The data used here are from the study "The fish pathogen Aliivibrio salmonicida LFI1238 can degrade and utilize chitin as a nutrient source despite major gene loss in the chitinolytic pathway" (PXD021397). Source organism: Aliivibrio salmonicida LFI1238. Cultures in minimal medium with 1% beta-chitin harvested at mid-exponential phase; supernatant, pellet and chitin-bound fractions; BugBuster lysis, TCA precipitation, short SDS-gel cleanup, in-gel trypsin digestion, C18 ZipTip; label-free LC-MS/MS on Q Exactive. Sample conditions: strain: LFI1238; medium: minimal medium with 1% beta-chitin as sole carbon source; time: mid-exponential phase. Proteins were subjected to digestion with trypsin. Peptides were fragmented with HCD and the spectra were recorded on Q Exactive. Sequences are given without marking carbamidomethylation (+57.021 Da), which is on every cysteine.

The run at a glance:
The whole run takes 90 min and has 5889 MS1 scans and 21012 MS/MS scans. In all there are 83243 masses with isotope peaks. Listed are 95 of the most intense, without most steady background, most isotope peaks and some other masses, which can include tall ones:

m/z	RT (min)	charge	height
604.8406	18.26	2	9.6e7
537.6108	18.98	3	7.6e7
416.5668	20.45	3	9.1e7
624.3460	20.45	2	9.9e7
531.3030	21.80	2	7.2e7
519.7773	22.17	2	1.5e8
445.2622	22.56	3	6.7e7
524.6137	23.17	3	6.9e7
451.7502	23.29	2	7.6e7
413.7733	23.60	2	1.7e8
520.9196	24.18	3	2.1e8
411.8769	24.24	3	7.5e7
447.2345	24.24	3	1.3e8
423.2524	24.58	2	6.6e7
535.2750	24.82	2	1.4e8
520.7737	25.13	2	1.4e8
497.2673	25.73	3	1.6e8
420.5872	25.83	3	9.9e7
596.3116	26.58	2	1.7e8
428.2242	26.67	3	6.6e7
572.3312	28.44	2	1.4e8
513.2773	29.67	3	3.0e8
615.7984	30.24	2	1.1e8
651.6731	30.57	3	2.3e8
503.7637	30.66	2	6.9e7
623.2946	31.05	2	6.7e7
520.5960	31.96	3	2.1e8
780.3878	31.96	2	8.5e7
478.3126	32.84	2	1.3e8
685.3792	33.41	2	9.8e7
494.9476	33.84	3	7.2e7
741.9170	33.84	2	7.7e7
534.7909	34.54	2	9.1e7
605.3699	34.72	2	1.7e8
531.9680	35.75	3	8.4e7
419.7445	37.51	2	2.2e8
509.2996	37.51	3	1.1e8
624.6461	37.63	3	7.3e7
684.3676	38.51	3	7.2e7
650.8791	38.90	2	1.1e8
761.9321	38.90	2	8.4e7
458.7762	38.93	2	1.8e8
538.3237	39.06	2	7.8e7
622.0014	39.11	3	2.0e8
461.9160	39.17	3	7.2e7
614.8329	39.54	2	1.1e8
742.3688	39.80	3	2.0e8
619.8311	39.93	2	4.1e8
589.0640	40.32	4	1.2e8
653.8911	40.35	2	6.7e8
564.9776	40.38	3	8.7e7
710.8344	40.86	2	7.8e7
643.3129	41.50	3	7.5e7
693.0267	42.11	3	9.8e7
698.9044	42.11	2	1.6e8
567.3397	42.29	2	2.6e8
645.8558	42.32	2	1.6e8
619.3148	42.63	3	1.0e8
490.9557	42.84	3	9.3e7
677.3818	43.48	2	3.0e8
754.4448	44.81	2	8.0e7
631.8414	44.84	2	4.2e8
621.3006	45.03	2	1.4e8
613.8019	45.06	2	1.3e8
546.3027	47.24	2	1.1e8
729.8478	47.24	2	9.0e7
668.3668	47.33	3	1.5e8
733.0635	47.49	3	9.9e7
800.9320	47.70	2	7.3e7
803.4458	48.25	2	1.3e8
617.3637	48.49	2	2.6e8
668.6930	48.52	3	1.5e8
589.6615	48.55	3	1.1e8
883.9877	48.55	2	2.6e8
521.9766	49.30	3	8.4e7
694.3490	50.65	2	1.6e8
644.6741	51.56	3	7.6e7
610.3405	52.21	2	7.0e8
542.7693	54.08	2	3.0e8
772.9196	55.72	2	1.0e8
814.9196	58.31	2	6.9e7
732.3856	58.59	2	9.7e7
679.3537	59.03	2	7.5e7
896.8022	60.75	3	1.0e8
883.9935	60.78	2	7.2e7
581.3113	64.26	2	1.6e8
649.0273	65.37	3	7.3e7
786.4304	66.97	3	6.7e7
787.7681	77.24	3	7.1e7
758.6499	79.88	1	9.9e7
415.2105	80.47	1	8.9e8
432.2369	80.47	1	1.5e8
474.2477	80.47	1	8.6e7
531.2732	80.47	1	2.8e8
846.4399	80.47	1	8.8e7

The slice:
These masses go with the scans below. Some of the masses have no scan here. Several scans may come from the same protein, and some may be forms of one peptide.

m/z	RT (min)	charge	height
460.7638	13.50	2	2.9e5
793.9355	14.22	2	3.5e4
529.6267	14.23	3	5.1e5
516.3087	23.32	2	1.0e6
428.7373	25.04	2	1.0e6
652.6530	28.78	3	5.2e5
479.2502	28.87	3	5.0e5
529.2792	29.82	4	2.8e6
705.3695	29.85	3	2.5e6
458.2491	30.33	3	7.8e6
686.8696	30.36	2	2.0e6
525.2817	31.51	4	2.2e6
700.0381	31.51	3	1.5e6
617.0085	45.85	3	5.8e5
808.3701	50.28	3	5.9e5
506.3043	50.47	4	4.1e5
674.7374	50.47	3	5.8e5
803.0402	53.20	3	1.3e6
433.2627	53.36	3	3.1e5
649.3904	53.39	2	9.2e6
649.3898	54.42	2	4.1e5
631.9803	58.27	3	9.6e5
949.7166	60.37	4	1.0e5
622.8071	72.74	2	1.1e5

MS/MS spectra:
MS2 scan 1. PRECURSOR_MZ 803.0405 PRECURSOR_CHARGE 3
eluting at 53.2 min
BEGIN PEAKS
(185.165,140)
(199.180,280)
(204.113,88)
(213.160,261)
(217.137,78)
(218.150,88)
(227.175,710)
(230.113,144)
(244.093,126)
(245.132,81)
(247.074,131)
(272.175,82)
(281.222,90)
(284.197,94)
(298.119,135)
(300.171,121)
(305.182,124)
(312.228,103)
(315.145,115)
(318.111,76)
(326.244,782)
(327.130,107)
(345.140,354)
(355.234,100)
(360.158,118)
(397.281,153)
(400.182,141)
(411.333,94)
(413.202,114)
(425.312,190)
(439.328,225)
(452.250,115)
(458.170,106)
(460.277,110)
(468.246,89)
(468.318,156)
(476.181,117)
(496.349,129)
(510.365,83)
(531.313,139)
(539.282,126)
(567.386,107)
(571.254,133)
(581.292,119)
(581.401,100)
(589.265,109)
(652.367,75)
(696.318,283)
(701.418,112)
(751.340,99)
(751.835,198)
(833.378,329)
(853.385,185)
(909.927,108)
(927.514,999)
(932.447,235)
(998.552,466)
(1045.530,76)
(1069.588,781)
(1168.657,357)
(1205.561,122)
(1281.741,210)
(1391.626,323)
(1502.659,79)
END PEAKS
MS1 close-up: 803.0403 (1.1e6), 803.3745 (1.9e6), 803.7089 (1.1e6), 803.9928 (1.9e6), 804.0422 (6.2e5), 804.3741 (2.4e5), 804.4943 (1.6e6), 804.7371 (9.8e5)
What each peak is:
m/z 218.15: y2+
m/z 305.18: y3+
m/z 452.25: y4+
m/z 581.29: y5+
m/z 696.32: y6+
m/z 833.38: y7+
m/z 932.45: y8+
m/z 1045.53: y9+
m/z 1205.56: y10+
m/z 1391.63: y12+
m/z 853.39: y14++
m/z 909.93: y15++
m/z 230.11: b3+
m/z 345.14: b4+
m/z 476.18: b5+
m/z 589.27: b6+
m/z 1502.66: y13-NH3+
m/z 751.34: y13-H2O++
m/z 751.84: y13-NH3++
m/z 327.13: b4-H2O+
m/z 458.17: b5-H2O+
m/z 571.25: b6-H2O+
m/z 244.09: int. GAD
m/z 318.11: int. ADM
m/z 360.16: int. DML
Potential peptides:
  TGADMLLWQGECIVHDEFSAK (99%)
Source protein: Quinolinate synthase (nadA, B6EGK6)
Likely co-fragmented peptide: ILVLVAAPEGIAALEK (2+, m/z 803.99): b2+ 227.18, b3+ 326.24, b4+ 439.33, y4+ 460.28, y5+ 531.31, y7+ 701.42, y9+ 927.51, y10+ 998.55, y11+ 1069.59, y12+ 1168.66, y13+ 1281.74

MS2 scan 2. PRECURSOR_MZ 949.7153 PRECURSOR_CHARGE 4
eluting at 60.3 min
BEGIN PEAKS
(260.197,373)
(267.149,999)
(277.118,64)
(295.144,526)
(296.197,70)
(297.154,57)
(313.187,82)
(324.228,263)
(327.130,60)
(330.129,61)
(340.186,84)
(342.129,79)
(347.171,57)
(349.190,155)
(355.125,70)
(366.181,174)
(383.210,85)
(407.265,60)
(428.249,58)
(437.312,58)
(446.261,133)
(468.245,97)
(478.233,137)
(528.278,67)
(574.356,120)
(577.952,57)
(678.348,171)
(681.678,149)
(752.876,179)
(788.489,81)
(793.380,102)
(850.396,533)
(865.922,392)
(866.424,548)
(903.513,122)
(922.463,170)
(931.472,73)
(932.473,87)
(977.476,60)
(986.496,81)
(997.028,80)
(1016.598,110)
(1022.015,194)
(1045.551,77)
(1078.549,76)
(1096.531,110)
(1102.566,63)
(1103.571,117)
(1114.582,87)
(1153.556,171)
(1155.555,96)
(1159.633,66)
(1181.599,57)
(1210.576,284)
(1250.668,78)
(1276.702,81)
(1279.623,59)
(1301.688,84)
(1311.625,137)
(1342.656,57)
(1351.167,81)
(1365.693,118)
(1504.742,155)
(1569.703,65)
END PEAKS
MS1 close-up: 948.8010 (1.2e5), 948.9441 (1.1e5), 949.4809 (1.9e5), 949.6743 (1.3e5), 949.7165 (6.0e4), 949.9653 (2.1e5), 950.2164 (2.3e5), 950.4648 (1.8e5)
What each peak is:
m/z 349.19: y3+
m/z 478.23: y4+
m/z 678.35: y6+
m/z 793.38: y7+
m/z 850.40: y8+
m/z 1096.53: y10+
m/z 1153.56: y11+
m/z 1210.58: y12+
m/z 1311.63: y13+
m/z 1569.70: y15+
m/z 528.28: b5+
m/z 1504.74: b13+
m/z 752.88: b13++
m/z 865.92: b15++
m/z 922.46: b16++
m/z 986.50: b17++
m/z 1022.02: b18++
m/z 681.68: b18+++
m/z 1078.55: b19++
m/z 313.19: int. IQA
m/z 330.13: int. AEE
m/z 340.19: int. PEI
m/z 342.13: int. DPE
m/z 468.25: int. PEIQ
m/z 866.42: b15++ isotope
Potential peptides:
  DKNAVLIAHYYTDPEIQALAEETGGFVGDSLEMAK (99%)
Source protein: Quinolinate synthase (nadA, B6EGK6)

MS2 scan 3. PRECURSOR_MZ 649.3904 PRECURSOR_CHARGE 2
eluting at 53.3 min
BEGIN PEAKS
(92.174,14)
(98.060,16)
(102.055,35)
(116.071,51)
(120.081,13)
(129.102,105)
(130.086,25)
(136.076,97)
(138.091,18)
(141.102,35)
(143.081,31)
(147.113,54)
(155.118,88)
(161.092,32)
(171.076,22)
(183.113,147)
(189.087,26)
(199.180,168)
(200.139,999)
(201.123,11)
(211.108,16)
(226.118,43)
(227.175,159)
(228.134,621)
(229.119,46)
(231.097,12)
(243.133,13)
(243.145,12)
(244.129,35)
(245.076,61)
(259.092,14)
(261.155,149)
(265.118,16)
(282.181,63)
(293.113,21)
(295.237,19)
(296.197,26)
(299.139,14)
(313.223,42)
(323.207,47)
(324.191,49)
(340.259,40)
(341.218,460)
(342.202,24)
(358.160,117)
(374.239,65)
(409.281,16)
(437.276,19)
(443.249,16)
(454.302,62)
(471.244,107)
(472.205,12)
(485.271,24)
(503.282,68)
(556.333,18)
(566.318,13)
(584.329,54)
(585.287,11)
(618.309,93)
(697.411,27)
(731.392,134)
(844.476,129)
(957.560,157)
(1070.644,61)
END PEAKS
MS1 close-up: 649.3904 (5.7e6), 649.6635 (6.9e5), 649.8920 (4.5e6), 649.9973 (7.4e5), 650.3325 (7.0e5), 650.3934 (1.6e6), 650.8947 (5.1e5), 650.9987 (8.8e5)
What each peak is:
m/z 147.11: y1+
m/z 261.16: y2+
m/z 374.24: y3+
m/z 503.28: y4+
m/z 618.31: y5+
m/z 731.39: y6+
m/z 844.48: y7+
m/z 957.56: y8+
m/z 1070.64: y9+
m/z 228.13: b2+
m/z 341.22: b3+
m/z 454.30: b4+
m/z 129.10: y1-H2O+
m/z 130.09: y1-NH3+
m/z 243.15: y2-H2O+
m/z 244.13: y2-NH3+
m/z 485.27: y4-H2O+
m/z 211.11: b2-NH3+
m/z 323.21: b3-H2O+
m/z 324.19: b3-NH3+
m/z 437.28: b4-NH3+
m/z 200.14: a2+
m/z 313.22: a3+
m/z 199.18: int. LI-CO
m/z 201.12: int. ID-CO
m/z 227.18: int. LI
m/z 229.12: int. ID
m/z 243.13: int. EL
m/z 245.08: int. DE
m/z 340.26: int. LIL
m/z 342.20: int. IID
m/z 358.16: int. IDE
m/z 471.24: int. IIDE
m/z 472.21: int. DELN
m/z 102.06: immonium E
Potential peptides:
  NLILIIDELNK (99%)
Source protein: Uncharacterized protein (VSAL_I2431, B6EK61)

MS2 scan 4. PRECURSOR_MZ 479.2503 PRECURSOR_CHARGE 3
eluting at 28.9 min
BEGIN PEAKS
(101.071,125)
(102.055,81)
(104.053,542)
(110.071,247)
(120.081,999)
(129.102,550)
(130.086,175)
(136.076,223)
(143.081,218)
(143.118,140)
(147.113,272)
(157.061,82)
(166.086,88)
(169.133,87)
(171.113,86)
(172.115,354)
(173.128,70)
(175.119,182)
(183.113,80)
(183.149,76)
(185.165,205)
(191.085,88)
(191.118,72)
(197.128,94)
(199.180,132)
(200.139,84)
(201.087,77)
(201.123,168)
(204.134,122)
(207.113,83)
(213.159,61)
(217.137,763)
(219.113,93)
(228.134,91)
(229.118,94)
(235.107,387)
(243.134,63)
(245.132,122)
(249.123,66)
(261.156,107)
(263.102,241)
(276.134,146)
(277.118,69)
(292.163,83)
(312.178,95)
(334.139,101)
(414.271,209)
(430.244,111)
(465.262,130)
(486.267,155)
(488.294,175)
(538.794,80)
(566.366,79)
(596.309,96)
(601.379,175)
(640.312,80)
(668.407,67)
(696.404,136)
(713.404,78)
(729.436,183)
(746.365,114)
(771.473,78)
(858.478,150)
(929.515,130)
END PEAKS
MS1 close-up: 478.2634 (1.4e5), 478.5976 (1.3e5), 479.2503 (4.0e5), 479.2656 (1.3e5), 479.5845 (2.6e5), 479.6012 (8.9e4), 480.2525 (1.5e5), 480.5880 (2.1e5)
What each peak is:
m/z 147.11: y1+
m/z 488.29: y4+
m/z 601.38: y5+
m/z 729.44: y6+
m/z 858.48: y7+
m/z 929.52: y8+
m/z 465.26: y8++
m/z 538.79: y9++
m/z 596.31: y10++
m/z 245.13: b2+
m/z 129.10: y1-H2O+
m/z 130.09: y1-NH3+
m/z 217.14: a2+
m/z 334.14: int. DFA
m/z 101.07: immonium Q
m/z 102.06: immonium E
m/z 104.05: immonium M
m/z 120.08: immonium F
Potential peptides:
  MLDFAEQLNARK (99%)
Source protein: Quinolinate synthase (nadA, B6EGK6)

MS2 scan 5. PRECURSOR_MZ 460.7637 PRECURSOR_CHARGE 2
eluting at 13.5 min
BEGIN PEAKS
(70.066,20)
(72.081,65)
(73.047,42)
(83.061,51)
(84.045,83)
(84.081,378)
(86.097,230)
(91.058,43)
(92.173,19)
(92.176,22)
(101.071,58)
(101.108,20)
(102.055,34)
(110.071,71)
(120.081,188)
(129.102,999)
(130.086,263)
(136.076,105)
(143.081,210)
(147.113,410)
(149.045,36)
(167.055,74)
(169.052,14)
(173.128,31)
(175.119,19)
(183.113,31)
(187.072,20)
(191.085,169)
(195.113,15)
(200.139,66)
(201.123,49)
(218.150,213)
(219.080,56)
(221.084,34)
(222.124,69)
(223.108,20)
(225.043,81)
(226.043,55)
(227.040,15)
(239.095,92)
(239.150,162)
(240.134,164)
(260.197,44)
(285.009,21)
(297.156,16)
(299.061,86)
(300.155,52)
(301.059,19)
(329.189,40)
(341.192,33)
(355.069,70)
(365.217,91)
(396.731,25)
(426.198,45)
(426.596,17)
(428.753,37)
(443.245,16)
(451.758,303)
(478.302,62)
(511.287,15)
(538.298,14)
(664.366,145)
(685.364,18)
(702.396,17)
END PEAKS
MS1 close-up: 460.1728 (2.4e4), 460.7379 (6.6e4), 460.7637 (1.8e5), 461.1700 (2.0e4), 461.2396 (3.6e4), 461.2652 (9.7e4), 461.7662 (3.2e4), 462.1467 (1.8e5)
What each peak is:
m/z 147.11: y1+
m/z 218.15: y2+
m/z 365.22: y3+
m/z 478.30: y4+
m/z 664.37: y6+
m/z 396.73: y7++
m/z 129.10: y1-H2O+
m/z 130.09: y1-NH3+
m/z 200.14: y2-H2O+
m/z 201.12: y2-NH3+
m/z 239.15: b2-H2O+
m/z 240.13: b2-NH3+
m/z 297.16: b3-NH3+
m/z 426.20: b4-NH3+
m/z 538.30: b5-H2O+
m/z 685.36: b6-H2O+
m/z 101.07: a1+
m/z 451.76: parent-H2O++
m/z 187.07: int. GE
m/z 300.16: int. GEL
m/z 84.05: immonium E-H2O
m/z 84.08: immonium K-NH3
m/z 86.10: immonium L/I
m/z 101.11: immonium K
m/z 102.06: immonium E
m/z 120.08: immonium F
Potential peptides:
  QKGELFAK (98%)
Source protein: Uncharacterized protein (VSAL_I2431, B6EK61)

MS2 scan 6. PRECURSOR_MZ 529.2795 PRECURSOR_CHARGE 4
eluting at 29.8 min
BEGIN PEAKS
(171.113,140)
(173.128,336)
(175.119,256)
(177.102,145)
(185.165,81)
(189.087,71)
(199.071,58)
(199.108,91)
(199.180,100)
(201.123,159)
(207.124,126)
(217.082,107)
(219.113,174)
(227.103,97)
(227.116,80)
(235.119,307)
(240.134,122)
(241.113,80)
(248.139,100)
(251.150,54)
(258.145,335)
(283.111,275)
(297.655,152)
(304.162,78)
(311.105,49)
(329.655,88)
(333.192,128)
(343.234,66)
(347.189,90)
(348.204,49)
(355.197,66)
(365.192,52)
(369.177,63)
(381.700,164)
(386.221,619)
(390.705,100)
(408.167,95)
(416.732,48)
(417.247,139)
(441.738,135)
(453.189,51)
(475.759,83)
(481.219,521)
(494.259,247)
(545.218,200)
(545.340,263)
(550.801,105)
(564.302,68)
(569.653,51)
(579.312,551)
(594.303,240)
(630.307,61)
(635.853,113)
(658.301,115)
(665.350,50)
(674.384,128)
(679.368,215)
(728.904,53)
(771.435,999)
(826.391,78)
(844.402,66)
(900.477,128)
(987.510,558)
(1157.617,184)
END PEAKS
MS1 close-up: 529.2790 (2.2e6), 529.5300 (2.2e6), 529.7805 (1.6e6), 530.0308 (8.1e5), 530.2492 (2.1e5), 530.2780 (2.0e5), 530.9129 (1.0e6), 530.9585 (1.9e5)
What each peak is:
m/z 175.12: y1+
m/z 304.16: y2+
m/z 417.25: y3+
m/z 545.34: y4+
m/z 674.38: y5+
m/z 771.44: y6+
m/z 386.22: y6++
m/z 900.48: y7+
m/z 987.51: y8+
m/z 494.26: y8++
m/z 550.80: y9++
m/z 1157.62: y10+
m/z 579.31: y10++
m/z 635.85: y11++
m/z 679.37: y12++
m/z 728.90: y13++
m/z 569.65: y15+++
m/z 311.11: b2+
m/z 545.22: b4+
m/z 658.30: b5+
m/z 329.66: b5++
m/z 844.40: b7+
m/z 564.30: b10++
m/z 441.74: y7-H2O++
m/z 481.22: b4-CH4SO+
m/z 594.30: b5-CH4SO+
m/z 826.39: b7-H2O+
m/z 283.11: a2+
m/z 630.31: a5+
m/z 171.11: int. LG
m/z 173.13: int. SL-CO
m/z 189.09: int. SE-CO
m/z 199.07: int. SE-H2O
m/z 199.11: int. EP-CO
m/z 201.12: int. SL
m/z 207.12: int. PH-CO
m/z 217.08: int. SE
m/z 227.10: int. EP
m/z 235.12: int. PH
m/z 240.13: int. EK-H2O
m/z 251.15: int. HL
m/z 258.15: int. EK
m/z 348.20: int. PHL
m/z 355.20: int. PEK
Potential peptides:
  M[+15.9949]YPHLVSLGISEPEKIER (99%)
Source protein: Uncharacterized protein (VSAL_I2431, B6EK61)

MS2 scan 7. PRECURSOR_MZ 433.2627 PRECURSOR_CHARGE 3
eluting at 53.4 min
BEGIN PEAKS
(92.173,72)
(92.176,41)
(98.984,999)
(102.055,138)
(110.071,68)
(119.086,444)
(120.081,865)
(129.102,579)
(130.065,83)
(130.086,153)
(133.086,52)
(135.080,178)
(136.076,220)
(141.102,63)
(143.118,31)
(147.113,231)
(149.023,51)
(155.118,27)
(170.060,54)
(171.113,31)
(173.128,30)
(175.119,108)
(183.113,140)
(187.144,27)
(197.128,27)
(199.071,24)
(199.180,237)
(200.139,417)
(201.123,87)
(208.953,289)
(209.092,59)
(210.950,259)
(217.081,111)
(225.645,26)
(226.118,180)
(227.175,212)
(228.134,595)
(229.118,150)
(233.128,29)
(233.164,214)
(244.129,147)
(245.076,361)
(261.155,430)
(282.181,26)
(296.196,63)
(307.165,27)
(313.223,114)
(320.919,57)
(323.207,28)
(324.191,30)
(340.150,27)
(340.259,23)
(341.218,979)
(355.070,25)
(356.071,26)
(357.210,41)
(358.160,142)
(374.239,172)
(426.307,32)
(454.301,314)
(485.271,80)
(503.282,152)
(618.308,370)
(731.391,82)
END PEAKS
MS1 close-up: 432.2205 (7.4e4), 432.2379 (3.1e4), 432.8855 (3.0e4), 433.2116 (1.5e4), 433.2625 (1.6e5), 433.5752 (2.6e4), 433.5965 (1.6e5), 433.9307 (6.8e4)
Same neutral mass as scan 3, at another charge and at about the same time. Recurring here: that scan's b3+, b4+, y1+, y2+, y3+, y4+, y5+ and y6+.
What each peak is:
m/z 147.11: y1+
m/z 261.16: y2+
m/z 374.24: y3+
m/z 503.28: y4+
m/z 618.31: y5+
m/z 731.39: y6+
m/z 228.13: b2+
m/z 341.22: b3+
m/z 454.30: b4+
m/z 129.10: y1-H2O+
m/z 130.09: y1-NH3+
m/z 244.13: y2-NH3+
m/z 357.21: y3-NH3+
m/z 485.27: y4-H2O+
m/z 323.21: b3-H2O+
m/z 324.19: b3-NH3+
m/z 200.14: a2+
m/z 313.22: a3+
m/z 426.31: a4+
m/z 340.15: int. IDE-H2O
m/z 340.26: int. LIL
m/z 358.16: int. IDE
m/z 102.06: immonium E
Potential peptides:
  NLILIIDELNK (99%)
Source protein: Uncharacterized protein (VSAL_I2431, B6EK61)

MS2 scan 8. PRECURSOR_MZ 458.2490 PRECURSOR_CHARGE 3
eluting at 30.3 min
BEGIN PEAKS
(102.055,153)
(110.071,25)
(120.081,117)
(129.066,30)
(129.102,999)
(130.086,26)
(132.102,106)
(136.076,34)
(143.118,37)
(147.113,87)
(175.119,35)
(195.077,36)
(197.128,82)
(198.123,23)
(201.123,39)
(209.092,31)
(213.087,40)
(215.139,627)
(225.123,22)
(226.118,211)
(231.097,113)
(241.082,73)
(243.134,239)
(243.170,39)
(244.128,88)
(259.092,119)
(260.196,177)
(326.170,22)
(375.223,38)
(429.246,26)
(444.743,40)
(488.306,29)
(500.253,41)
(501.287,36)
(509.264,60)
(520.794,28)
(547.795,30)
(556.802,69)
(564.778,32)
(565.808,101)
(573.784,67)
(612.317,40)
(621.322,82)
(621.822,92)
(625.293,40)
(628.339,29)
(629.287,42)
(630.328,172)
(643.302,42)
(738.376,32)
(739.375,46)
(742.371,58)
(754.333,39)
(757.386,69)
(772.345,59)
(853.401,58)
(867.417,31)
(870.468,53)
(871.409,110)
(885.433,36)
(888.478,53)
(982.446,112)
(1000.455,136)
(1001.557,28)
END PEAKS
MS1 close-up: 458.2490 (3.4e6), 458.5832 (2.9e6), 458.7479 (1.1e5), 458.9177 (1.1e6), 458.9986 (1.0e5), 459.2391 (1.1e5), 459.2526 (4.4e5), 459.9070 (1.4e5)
What each peak is:
m/z 132.10: y1+
m/z 260.20: y2+
m/z 375.22: y3+
m/z 488.31: y4+
m/z 888.48: y7+
m/z 444.74: y7++
m/z 1001.56: y8+
m/z 501.29: y8++
m/z 565.81: y9++
m/z 630.33: y10++
m/z 243.13: b2+
m/z 885.43: b7+
m/z 621.32: b10++
m/z 243.17: y2-NH3+
m/z 870.47: y7-H2O+
m/z 556.80: y9-H2O++
m/z 225.12: b2-H2O+
m/z 867.42: b7-H2O+
m/z 612.32: b10-H2O++
m/z 215.14: a2+
m/z 102.06: immonium E
m/z 621.82: b10++ isotope
Potential peptides:
  IEEIERDLDKL (99%)
Source protein: Uncharacterized protein (VSAL_I2431, B6EK61)

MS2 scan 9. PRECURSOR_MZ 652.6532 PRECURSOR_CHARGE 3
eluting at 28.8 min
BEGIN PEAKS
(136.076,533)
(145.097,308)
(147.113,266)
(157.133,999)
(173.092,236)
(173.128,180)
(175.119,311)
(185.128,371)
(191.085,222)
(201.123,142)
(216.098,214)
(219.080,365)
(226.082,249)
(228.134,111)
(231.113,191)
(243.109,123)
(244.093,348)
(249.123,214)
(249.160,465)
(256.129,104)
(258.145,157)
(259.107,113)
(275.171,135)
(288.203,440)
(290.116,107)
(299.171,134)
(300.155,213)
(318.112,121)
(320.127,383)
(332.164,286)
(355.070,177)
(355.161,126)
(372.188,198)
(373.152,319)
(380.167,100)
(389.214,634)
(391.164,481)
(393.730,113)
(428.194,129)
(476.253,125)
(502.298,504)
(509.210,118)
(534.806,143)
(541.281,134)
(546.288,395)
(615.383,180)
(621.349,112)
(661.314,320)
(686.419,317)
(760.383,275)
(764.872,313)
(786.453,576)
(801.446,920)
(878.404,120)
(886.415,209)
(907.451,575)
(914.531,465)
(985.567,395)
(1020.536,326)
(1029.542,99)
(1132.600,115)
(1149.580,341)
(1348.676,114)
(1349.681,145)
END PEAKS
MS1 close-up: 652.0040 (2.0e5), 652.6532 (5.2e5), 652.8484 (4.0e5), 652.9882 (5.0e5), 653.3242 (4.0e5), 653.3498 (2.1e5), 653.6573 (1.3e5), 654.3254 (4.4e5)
What each peak is:
m/z 175.12: y1+
m/z 288.20: y2+
m/z 546.29: y4+
m/z 661.31: y5+
m/z 760.38: y6+
m/z 907.45: y7+
m/z 1020.54: y8+
m/z 1149.58: y9+
m/z 764.87: y14++
m/z 886.42: y16++
m/z 185.13: b2+
m/z 299.17: b3+
m/z 157.13: a2+
m/z 226.08: int. EGG-H2O
m/z 243.11: int. GGAG
m/z 244.09: int. EGG
Potential peptides:
  ALNEGGAGHEIFVDEEIR (99%)
Source protein: Quinolinate synthase (nadA, B6EGK6)

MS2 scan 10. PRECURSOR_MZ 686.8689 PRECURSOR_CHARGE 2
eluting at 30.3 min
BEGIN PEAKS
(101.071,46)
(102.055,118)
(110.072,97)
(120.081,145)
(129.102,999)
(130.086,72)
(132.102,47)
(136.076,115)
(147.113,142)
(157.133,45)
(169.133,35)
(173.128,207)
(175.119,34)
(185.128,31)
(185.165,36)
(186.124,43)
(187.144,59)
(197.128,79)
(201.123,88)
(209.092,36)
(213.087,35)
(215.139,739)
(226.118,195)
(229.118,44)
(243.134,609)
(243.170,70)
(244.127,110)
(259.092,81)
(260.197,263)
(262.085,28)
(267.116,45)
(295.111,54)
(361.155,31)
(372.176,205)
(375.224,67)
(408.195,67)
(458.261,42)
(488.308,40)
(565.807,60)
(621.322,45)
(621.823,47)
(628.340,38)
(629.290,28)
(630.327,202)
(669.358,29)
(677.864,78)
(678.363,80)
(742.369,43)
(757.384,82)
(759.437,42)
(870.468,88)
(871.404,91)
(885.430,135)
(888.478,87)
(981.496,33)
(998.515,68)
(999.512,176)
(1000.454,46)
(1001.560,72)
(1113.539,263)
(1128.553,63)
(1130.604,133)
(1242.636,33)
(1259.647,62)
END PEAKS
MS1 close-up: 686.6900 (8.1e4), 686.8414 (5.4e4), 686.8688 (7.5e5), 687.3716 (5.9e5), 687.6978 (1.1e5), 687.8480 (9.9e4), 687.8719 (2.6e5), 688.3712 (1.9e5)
The same neutral mass as scan 8, at another charge and at about the same time. Shared peaks include scan 8's y1+, y2+, y3+, y4+, y7+, y8+, y9++ and y10++.
What each peak is:
m/z 132.10: y1+
m/z 260.20: y2+
m/z 375.22: y3+
m/z 488.31: y4+
m/z 759.44: y6+
m/z 888.48: y7+
m/z 1001.56: y8+
m/z 1130.60: y9+
m/z 565.81: y9++
m/z 1259.65: y10+
m/z 630.33: y10++
m/z 243.13: b2+
m/z 372.18: b3+
m/z 885.43: b7+
m/z 998.52: b8+
m/z 1113.54: b9+
m/z 621.32: b10++
m/z 243.17: y2-NH3+
m/z 870.47: y7-H2O+
m/z 981.50: b8-NH3+
m/z 215.14: a2+
m/z 677.86: parent-H2O++
m/z 678.36: parent-NH3++
m/z 201.12: int. DL-CO
m/z 229.12: int. DL
m/z 244.13: int. DK
m/z 259.09: int. EE
m/z 102.06: immonium E
m/z 621.82: b10++ isotope
Potential peptides:
  IEEIERDLDKL (99%)
Source protein: Uncharacterized protein (VSAL_I2431, B6EK61)

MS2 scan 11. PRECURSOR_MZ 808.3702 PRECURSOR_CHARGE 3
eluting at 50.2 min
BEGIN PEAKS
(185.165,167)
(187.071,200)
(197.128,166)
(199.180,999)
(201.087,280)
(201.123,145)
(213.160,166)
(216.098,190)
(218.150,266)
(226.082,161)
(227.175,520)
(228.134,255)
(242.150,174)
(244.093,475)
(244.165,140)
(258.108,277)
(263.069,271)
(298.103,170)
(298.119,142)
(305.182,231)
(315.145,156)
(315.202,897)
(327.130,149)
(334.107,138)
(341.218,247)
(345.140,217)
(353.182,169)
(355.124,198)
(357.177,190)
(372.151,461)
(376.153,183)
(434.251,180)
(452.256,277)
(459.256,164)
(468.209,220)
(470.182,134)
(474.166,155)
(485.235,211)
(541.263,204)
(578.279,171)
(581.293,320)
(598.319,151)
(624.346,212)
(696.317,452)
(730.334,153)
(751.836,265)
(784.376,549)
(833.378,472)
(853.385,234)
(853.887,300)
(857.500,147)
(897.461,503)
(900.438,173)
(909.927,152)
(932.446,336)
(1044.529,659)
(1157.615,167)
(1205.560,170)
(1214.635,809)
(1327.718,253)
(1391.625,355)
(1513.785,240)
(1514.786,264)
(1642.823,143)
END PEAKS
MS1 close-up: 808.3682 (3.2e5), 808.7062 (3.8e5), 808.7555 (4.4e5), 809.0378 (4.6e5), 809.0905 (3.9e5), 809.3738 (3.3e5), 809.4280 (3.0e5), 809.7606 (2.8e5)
Relative to scan 1, this peptide measures about 15.99 Da heavier. The peaks in common include scan 1's y5+, y6+, y7+, y8+, y10+, y12+, y14++ and y15++.
What each peak is:
m/z 218.15: y2+
m/z 305.18: y3+
m/z 581.29: y5+
m/z 696.32: y6+
m/z 833.38: y7+
m/z 932.45: y8+
m/z 1205.56: y10+
m/z 1391.63: y12+
m/z 853.39: y14++
m/z 909.93: y15++
m/z 345.14: b4+
m/z 201.12: y2-NH3+
m/z 751.84: y13-NH3++
m/z 327.13: b4-H2O+
m/z 474.17: b5-H2O+
m/z 541.26: b6-CH4SO+
m/z 244.09: int. GAD
m/z 334.11: int. ADM[+15.9949]
m/z 376.15: int. DM[+15.9949]L
m/z 853.89: y14++ isotope
Potential peptides:
  TGADM[+15.9949]LLWQGECIVHDEFSAK (99%)
Source protein: Quinolinate synthase (nadA, B6EGK6)
Likely co-fragmented peptide: ILNEQLAEGEIGLFLCTAHPAK (3+, m/z 808.76): b2+ 227.18, y3+ 315.20, b3+ 341.22, b5+ 598.32, y6+ 624.35, y7+ 784.38, y8+ 897.46, y9+ 1044.53, y10+ 1157.62, y11+ 1214.64, y12+ 1327.72, y14+ 1513.79, y15+ 1642.82

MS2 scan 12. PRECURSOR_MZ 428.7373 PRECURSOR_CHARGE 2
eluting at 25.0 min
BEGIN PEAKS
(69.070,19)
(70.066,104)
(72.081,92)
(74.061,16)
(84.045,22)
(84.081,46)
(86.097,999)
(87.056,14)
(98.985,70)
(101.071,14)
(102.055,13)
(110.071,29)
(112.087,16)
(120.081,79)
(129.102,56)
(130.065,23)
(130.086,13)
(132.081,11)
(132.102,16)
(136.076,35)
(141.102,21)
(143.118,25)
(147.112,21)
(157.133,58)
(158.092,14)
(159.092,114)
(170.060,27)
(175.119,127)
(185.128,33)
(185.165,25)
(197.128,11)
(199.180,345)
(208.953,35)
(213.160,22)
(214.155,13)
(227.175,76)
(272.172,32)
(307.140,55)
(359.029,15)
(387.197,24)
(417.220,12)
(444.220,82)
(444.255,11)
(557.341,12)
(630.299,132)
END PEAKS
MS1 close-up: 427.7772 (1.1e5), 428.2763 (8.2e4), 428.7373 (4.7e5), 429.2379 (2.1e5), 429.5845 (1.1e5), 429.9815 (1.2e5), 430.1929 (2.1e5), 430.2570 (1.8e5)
What each peak is:
m/z 175.12: y1+
m/z 387.20: y3+
m/z 444.22: y4+
m/z 630.30: y5+
m/z 227.18: b2+
m/z 158.09: y1-NH3+
m/z 307.14: y5-NH3++
m/z 199.18: a2+
m/z 70.07: immonium P
m/z 86.10: immonium L/I
m/z 112.09: immonium R-NH3
m/z 159.09: immonium W
Potential peptides:
  IIWGPDR (98%)
Source protein: Quinolinate synthase (nadA, B6EGK6)

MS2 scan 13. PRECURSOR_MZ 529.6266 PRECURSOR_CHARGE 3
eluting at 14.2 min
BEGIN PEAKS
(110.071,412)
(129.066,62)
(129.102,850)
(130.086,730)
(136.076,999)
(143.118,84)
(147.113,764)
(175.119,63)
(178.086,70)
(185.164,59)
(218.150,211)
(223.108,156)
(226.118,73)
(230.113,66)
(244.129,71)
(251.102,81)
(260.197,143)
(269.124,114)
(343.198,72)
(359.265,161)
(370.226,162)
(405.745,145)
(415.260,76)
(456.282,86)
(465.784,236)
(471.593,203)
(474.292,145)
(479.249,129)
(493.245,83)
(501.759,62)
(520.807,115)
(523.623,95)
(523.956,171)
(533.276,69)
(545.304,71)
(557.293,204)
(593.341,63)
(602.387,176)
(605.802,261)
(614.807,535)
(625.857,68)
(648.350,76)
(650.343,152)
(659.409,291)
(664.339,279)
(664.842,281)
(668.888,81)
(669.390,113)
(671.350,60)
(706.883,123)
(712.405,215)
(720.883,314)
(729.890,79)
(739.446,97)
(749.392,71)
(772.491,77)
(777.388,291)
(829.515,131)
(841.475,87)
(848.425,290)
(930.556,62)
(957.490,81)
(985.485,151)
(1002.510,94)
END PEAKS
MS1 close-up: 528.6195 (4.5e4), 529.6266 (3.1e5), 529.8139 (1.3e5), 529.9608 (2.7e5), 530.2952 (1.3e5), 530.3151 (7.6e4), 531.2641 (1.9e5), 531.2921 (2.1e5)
What each peak is:
m/z 147.11: y1+
m/z 260.20: y2+
m/z 359.27: y3+
m/z 474.29: y4+
m/z 602.39: y5+
m/z 739.45: y6+
m/z 370.23: y6++
m/z 405.75: y7++
m/z 668.89: y11++
m/z 712.41: y12++
m/z 251.10: b2+
m/z 648.35: b5+
m/z 777.39: b6+
m/z 848.43: b7+
m/z 985.49: b8+
m/z 493.25: b8++
m/z 557.29: b9++
m/z 614.81: b10++
m/z 664.34: b11++
m/z 720.88: b12++
m/z 129.10: y1-H2O+
m/z 130.09: y1-NH3+
m/z 456.28: y4-H2O+
m/z 605.80: b10-H2O++
m/z 223.11: a2+
m/z 749.39: a6+
m/z 957.49: a8+
m/z 523.62: parent-H2O+++
m/z 523.96: parent-NH3+++
m/z 244.13: int. KD
m/z 343.20: int. KDV
m/z 110.07: immonium H
m/z 136.08: immonium Y
m/z 664.84: b11++ isotope
m/z 669.39: y11++ isotope
Potential peptides:
  YSLRQEAHKDVLK (99%)
Source protein: Uncharacterized protein (VSAL_I2431, B6EK61)

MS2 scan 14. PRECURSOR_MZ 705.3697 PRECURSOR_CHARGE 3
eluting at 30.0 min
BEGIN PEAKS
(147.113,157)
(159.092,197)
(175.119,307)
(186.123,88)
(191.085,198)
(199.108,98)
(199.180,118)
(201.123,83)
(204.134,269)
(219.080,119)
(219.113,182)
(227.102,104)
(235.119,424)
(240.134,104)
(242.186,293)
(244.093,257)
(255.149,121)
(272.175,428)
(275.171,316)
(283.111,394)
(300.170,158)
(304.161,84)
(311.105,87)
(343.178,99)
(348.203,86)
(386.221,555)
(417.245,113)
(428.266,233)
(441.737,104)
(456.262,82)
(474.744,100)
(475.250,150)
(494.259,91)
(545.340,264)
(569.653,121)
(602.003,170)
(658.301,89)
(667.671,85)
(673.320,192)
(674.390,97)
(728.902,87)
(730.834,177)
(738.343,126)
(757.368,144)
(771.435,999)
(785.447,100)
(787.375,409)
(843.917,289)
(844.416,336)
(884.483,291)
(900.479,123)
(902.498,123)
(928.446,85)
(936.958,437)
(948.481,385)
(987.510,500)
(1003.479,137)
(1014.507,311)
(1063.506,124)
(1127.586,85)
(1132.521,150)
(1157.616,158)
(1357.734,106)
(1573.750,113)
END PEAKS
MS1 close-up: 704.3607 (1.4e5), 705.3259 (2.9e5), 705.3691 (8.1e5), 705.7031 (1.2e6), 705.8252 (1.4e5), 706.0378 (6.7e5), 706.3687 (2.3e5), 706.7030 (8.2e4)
The same neutral mass as scan 6, in a different charge state and at about the same time. The peaks in common include that scan's y6+, y6++, y7+, y8+, y8++, y10+, y13++ and y15+++.
What each peak is:
m/z 175.12: y1+
m/z 304.16: y2+
m/z 417.25: y3+
m/z 545.34: y4+
m/z 771.44: y6+
m/z 386.22: y6++
m/z 900.48: y7+
m/z 987.51: y8+
m/z 494.26: y8++
m/z 1157.62: y10+
m/z 1357.73: y12+
m/z 728.90: y13++
m/z 785.45: y14++
m/z 569.65: y15+++
m/z 902.50: y16++
m/z 602.00: y16+++
m/z 311.11: b2+
m/z 658.30: b5+
m/z 757.37: b6+
m/z 1014.51: b9+
m/z 1127.59: b10+
m/z 441.74: y7-H2O++
m/z 283.11: a2+
m/z 199.11: int. EP-CO
m/z 201.12: int. SL
m/z 227.10: int. EP
m/z 235.12: int. PH
m/z 242.19: int. KI
m/z 348.20: int. PHL
Potential peptides:
  M[+15.9949]YPHLVSLGISEPEKIER (99%)
Source protein: Uncharacterized protein (VSAL_I2431, B6EK61)

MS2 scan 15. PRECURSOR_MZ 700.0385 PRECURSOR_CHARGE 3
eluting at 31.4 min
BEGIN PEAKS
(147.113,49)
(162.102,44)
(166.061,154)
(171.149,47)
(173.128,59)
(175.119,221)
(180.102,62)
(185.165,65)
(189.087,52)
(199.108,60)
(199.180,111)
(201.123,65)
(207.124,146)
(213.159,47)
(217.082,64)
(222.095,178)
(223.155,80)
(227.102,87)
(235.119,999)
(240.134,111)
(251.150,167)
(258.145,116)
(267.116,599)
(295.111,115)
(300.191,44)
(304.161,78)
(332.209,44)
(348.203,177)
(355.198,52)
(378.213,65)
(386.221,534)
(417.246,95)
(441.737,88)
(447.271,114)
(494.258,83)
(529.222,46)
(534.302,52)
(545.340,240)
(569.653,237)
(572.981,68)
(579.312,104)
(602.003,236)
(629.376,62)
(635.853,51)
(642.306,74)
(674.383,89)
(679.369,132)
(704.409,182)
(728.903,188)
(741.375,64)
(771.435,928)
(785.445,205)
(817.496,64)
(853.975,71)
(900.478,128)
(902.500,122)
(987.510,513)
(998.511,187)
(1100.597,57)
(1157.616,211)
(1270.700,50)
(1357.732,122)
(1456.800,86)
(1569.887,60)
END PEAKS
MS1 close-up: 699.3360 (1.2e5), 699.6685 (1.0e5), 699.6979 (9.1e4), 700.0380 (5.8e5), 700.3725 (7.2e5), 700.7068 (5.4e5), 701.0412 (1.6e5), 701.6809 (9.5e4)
Compared with scan 14, this peptide measures about 15.99 Da lighter. The peaks in common include that scan's y8++, y10+, y12+, y13++, y14++, y15+++, y16++ and y16+++. Moved by the same mass: that scan's b2+ to 295.11, b5+ to 642.31, b6+ to 741.38, b9+ to 998.51.
What each peak is:
m/z 175.12: y1+
m/z 304.16: y2+
m/z 417.25: y3+
m/z 545.34: y4+
m/z 674.38: y5+
m/z 771.44: y6+
m/z 386.22: y6++
m/z 900.48: y7+
m/z 987.51: y8+
m/z 494.26: y8++
m/z 1100.60: y9+
m/z 1157.62: y10+
m/z 579.31: y10++
m/z 1270.70: y11+
m/z 635.85: y11++
m/z 1357.73: y12+
m/z 679.37: y12++
m/z 1456.80: y13+
m/z 728.90: y13++
m/z 1569.89: y14+
m/z 785.45: y14++
m/z 853.98: y15++
m/z 569.65: y15+++
m/z 902.50: y16++
m/z 602.00: y16+++
m/z 295.11: b2+
m/z 529.22: b4+
m/z 642.31: b5+
m/z 741.38: b6+
m/z 998.51: b9+
m/z 441.74: y7-H2O++
m/z 267.12: a2+
m/z 173.13: int. SL-CO
m/z 185.17: int. LV-CO
m/z 189.09: int. SE-CO
m/z 199.11: int. EP-CO
m/z 201.12: int. SL
m/z 207.12: int. PH-CO
m/z 213.16: int. LV
m/z 217.08: int. SE
m/z 223.16: int. HL-CO
m/z 227.10: int. EP
m/z 235.12: int. PH
m/z 240.13: int. EK-H2O
m/z 251.15: int. HL
m/z 258.15: int. EK
m/z 300.19: int. LVS
m/z 348.20: int. PHL
m/z 355.20: int. PEK
m/z 447.27: int. PHLV
m/z 534.30: int. PHLVS
Potential peptides:
  MYPHLVSLGISEPEKIER (99%)
Source protein: Uncharacterized protein (VSAL_I2431, B6EK61)

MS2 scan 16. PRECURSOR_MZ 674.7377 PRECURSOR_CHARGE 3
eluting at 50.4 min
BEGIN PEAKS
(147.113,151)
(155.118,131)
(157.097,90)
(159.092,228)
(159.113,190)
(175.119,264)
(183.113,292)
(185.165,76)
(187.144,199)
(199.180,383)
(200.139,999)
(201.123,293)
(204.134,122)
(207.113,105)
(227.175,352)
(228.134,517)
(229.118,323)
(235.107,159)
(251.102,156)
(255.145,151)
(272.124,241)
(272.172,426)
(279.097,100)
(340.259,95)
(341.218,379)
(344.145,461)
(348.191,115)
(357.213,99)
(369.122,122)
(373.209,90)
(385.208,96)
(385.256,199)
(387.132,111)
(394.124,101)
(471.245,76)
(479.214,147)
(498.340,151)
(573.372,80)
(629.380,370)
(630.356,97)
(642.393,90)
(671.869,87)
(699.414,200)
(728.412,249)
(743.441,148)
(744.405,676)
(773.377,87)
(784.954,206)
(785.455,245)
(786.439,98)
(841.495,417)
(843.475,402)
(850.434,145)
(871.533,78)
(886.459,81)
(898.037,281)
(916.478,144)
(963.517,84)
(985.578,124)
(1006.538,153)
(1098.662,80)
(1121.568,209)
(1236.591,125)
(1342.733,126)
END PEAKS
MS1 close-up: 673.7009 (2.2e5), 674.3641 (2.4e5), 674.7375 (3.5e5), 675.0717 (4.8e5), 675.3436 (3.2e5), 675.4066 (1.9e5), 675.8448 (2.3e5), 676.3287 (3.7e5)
Relative to scan 7, the neutral mass is about 724.42 Da heavier. The peaks in common include scan 7's b2+, b3+ and y1+. Shifted by that mass: scan 7's y2+ to 985.58 (y8+ here), y3+ to 1098.66 (y9+ here), y5+ to 1342.73 (y11+ here).
What each peak is:
m/z 147.11: y1+
m/z 373.21: y3+
m/z 630.36: y5+
m/z 743.44: y6+
m/z 871.53: y7+
m/z 985.58: y8+
m/z 1098.66: y9+
m/z 1342.73: y11+
m/z 671.87: y11++
m/z 728.41: y12++
m/z 784.95: y13++
m/z 841.50: y14++
m/z 898.04: y15++
m/z 228.13: b2+
m/z 341.22: b3+
m/z 200.14: a2+
m/z 340.26: int. LIL
m/z 471.25: int. IIDE
m/z 785.46: y13++ isotope
Potential peptides:
  NLILIIDELNKITRPEK (99%)
Source protein: Uncharacterized protein (VSAL_I2431, B6EK61)

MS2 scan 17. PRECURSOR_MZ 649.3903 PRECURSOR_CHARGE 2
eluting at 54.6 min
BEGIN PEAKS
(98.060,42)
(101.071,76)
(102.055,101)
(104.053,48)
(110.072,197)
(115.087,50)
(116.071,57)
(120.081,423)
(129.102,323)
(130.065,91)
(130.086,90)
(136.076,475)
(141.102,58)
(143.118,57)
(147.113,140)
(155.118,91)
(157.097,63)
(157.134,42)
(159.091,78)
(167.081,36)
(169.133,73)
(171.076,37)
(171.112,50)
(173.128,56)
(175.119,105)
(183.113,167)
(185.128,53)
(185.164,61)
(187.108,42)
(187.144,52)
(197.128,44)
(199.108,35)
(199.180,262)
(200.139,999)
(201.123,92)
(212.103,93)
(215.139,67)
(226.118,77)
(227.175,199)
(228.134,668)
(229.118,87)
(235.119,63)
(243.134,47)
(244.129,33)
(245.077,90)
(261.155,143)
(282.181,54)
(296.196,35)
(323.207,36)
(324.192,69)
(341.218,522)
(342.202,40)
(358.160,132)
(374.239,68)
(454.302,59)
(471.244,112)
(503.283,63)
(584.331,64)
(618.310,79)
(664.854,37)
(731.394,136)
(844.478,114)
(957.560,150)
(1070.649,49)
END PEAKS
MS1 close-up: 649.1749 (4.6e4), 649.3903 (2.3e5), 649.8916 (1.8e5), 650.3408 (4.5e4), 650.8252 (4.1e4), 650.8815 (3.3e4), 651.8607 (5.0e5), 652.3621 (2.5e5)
The same precursor as scan 3. Recurring here: that scan's y2+, y3+, y4+, y5+, y6+, y7+, y8+ and y9+.
What each peak is:
m/z 147.11: y1+
m/z 261.16: y2+
m/z 374.24: y3+
m/z 503.28: y4+
m/z 618.31: y5+
m/z 731.39: y6+
m/z 844.48: y7+
m/z 957.56: y8+
m/z 1070.65: y9+
m/z 228.13: b2+
m/z 341.22: b3+
m/z 454.30: b4+
m/z 129.10: y1-H2O+
m/z 130.09: y1-NH3+
m/z 244.13: y2-NH3+
m/z 323.21: b3-H2O+
m/z 324.19: b3-NH3+
m/z 200.14: a2+
m/z 199.18: int. LI-CO
m/z 201.12: int. ID-CO
m/z 215.14: int. EL-CO
m/z 227.18: int. LI
m/z 229.12: int. ID
m/z 243.13: int. EL
m/z 245.08: int. DE
m/z 342.20: int. IID
m/z 358.16: int. IDE
m/z 471.24: int. IIDE
m/z 102.06: immonium E
Potential peptides:
  NLILIIDELNK (99%)
Source protein: Uncharacterized protein (VSAL_I2431, B6EK61)

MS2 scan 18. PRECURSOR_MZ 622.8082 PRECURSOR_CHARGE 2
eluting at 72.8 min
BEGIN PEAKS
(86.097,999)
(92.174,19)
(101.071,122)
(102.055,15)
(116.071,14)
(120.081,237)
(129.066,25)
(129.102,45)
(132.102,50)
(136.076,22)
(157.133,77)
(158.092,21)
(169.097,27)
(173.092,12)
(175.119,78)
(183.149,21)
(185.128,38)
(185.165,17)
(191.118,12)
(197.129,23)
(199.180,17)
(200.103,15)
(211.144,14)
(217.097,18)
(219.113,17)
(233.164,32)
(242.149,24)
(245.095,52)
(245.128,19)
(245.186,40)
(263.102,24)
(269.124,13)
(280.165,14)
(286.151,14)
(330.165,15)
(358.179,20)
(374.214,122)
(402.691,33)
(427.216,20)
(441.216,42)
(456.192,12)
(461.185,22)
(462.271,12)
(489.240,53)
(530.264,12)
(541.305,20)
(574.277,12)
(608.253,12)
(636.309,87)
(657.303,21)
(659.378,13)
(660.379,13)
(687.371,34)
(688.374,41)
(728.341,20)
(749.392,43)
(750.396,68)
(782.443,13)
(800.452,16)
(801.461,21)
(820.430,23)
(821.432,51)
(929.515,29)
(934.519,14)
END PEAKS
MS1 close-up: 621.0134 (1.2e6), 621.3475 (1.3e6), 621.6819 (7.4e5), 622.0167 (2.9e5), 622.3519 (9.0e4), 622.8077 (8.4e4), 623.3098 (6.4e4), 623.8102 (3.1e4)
What each peak is: -
Potential peptides: no confident match

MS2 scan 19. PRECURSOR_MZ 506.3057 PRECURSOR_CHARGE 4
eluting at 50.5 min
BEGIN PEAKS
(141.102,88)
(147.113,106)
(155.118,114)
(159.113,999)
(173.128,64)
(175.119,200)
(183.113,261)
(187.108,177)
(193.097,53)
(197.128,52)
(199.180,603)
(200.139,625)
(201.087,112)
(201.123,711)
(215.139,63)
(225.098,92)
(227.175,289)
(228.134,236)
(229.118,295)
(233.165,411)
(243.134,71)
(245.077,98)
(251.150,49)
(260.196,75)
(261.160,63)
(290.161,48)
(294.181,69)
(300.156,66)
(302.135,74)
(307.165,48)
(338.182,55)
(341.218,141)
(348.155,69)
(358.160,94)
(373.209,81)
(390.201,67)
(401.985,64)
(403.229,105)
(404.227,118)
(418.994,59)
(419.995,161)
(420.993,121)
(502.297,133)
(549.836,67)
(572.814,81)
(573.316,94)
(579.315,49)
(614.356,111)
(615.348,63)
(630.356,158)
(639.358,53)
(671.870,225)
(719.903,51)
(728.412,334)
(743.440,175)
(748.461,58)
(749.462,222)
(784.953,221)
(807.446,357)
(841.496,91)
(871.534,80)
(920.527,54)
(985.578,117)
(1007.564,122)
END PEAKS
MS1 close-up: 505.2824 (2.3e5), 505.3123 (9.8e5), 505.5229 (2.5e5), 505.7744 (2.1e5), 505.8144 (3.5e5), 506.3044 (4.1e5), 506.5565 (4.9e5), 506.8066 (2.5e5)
The same neutral mass as scan 16, in a different charge state and at about the same time. Recurring here: scan 16's y5+, y6+, y7+, y8+, y11++, y12++, y13++ and y14++.
What each peak is:
m/z 147.11: y1+
m/z 373.21: y3+
m/z 187.11: y3++
m/z 630.36: y5+
m/z 743.44: y6+
m/z 871.53: y7+
m/z 985.58: y8+
m/z 549.84: y9++
m/z 614.36: y10++
m/z 671.87: y11++
m/z 728.41: y12++
m/z 784.95: y13++
m/z 841.50: y14++
m/z 228.13: b2+
m/z 341.22: b3+
m/z 307.17: y5-NH3++
m/z 719.90: y12-NH3++
m/z 200.14: a2+
m/z 358.16: int. IDE
Potential peptides:
  NLILIIDELNKITRPEK (99%)
Source protein: Uncharacterized protein (VSAL_I2431, B6EK61)
Likely co-fragmented peptide: SVDLAEFIHSIPAHVLDR (4+, m/z 505.52): y1+ 175.12, b3+ 302.14, y3+ 403.23, y4+ 502.30, y5+ 639.36, y7+ 807.45, y8+ 920.53, y9+ 1007.56

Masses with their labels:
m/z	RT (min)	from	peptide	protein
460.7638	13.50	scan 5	QKGELFAK	Uncharacterized protein (B6EK61)
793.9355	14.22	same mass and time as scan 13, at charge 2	YSLRQEAHKDVLK	Uncharacterized protein (B6EK61)
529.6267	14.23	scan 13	YSLRQEAHKDVLK	Uncharacterized protein (B6EK61)
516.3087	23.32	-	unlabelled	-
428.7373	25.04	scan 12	IIWGPDR	nadA
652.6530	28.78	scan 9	ALNEGGAGHEIFVDEEIR	nadA
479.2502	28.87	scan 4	MLDFAEQLNARK	nadA
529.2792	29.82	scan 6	M[+15.9949]YPHLVSLGISEPEKIER	Uncharacterized protein (B6EK61)
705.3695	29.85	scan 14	M[+15.9949]YPHLVSLGISEPEKIER	Uncharacterized protein (B6EK61)
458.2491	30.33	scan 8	IEEIERDLDKL	Uncharacterized protein (B6EK61)
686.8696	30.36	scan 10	IEEIERDLDKL	Uncharacterized protein (B6EK61)
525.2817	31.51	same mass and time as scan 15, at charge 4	MYPHLVSLGISEPEKIER	Uncharacterized protein (B6EK61)
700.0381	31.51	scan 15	MYPHLVSLGISEPEKIER	Uncharacterized protein (B6EK61)
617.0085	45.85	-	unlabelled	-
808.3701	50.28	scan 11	TGADM[+15.9949]LLWQGECIVHDEFSAK	nadA
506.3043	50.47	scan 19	NLILIIDELNKITRPEK	Uncharacterized protein (B6EK61)
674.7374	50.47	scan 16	NLILIIDELNKITRPEK	Uncharacterized protein (B6EK61)
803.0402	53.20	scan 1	TGADMLLWQGECIVHDEFSAK	nadA
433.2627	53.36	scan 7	NLILIIDELNK	Uncharacterized protein (B6EK61)
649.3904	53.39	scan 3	NLILIIDELNK	Uncharacterized protein (B6EK61)
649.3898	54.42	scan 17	NLILIIDELNK	Uncharacterized protein (B6EK61)
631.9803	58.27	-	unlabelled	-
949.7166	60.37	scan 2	DKNAVLIAHYYTDPEIQALAEETGGFVGDSLEMAK	nadA
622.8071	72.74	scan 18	unlabelled	-

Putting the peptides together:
- Scans 1, 2, 4, 9, 11 and 12: 5 peptides of Quinolinate synthase (nadA, B6EGK6). These scans cover residues 39-73, 173-179, 189-209, 311-328 and 338-349 of its 349 residues.
- Scans 3, 5, 6, 7, 8, 10, 13, 14, 15, 16, 17 and 19: 6 peptides of Uncharacterized protein (VSAL_I2431, B6EK61). These scans cover residues 1-31, 37-44, 75-91 and 116-126 of its 126 residues.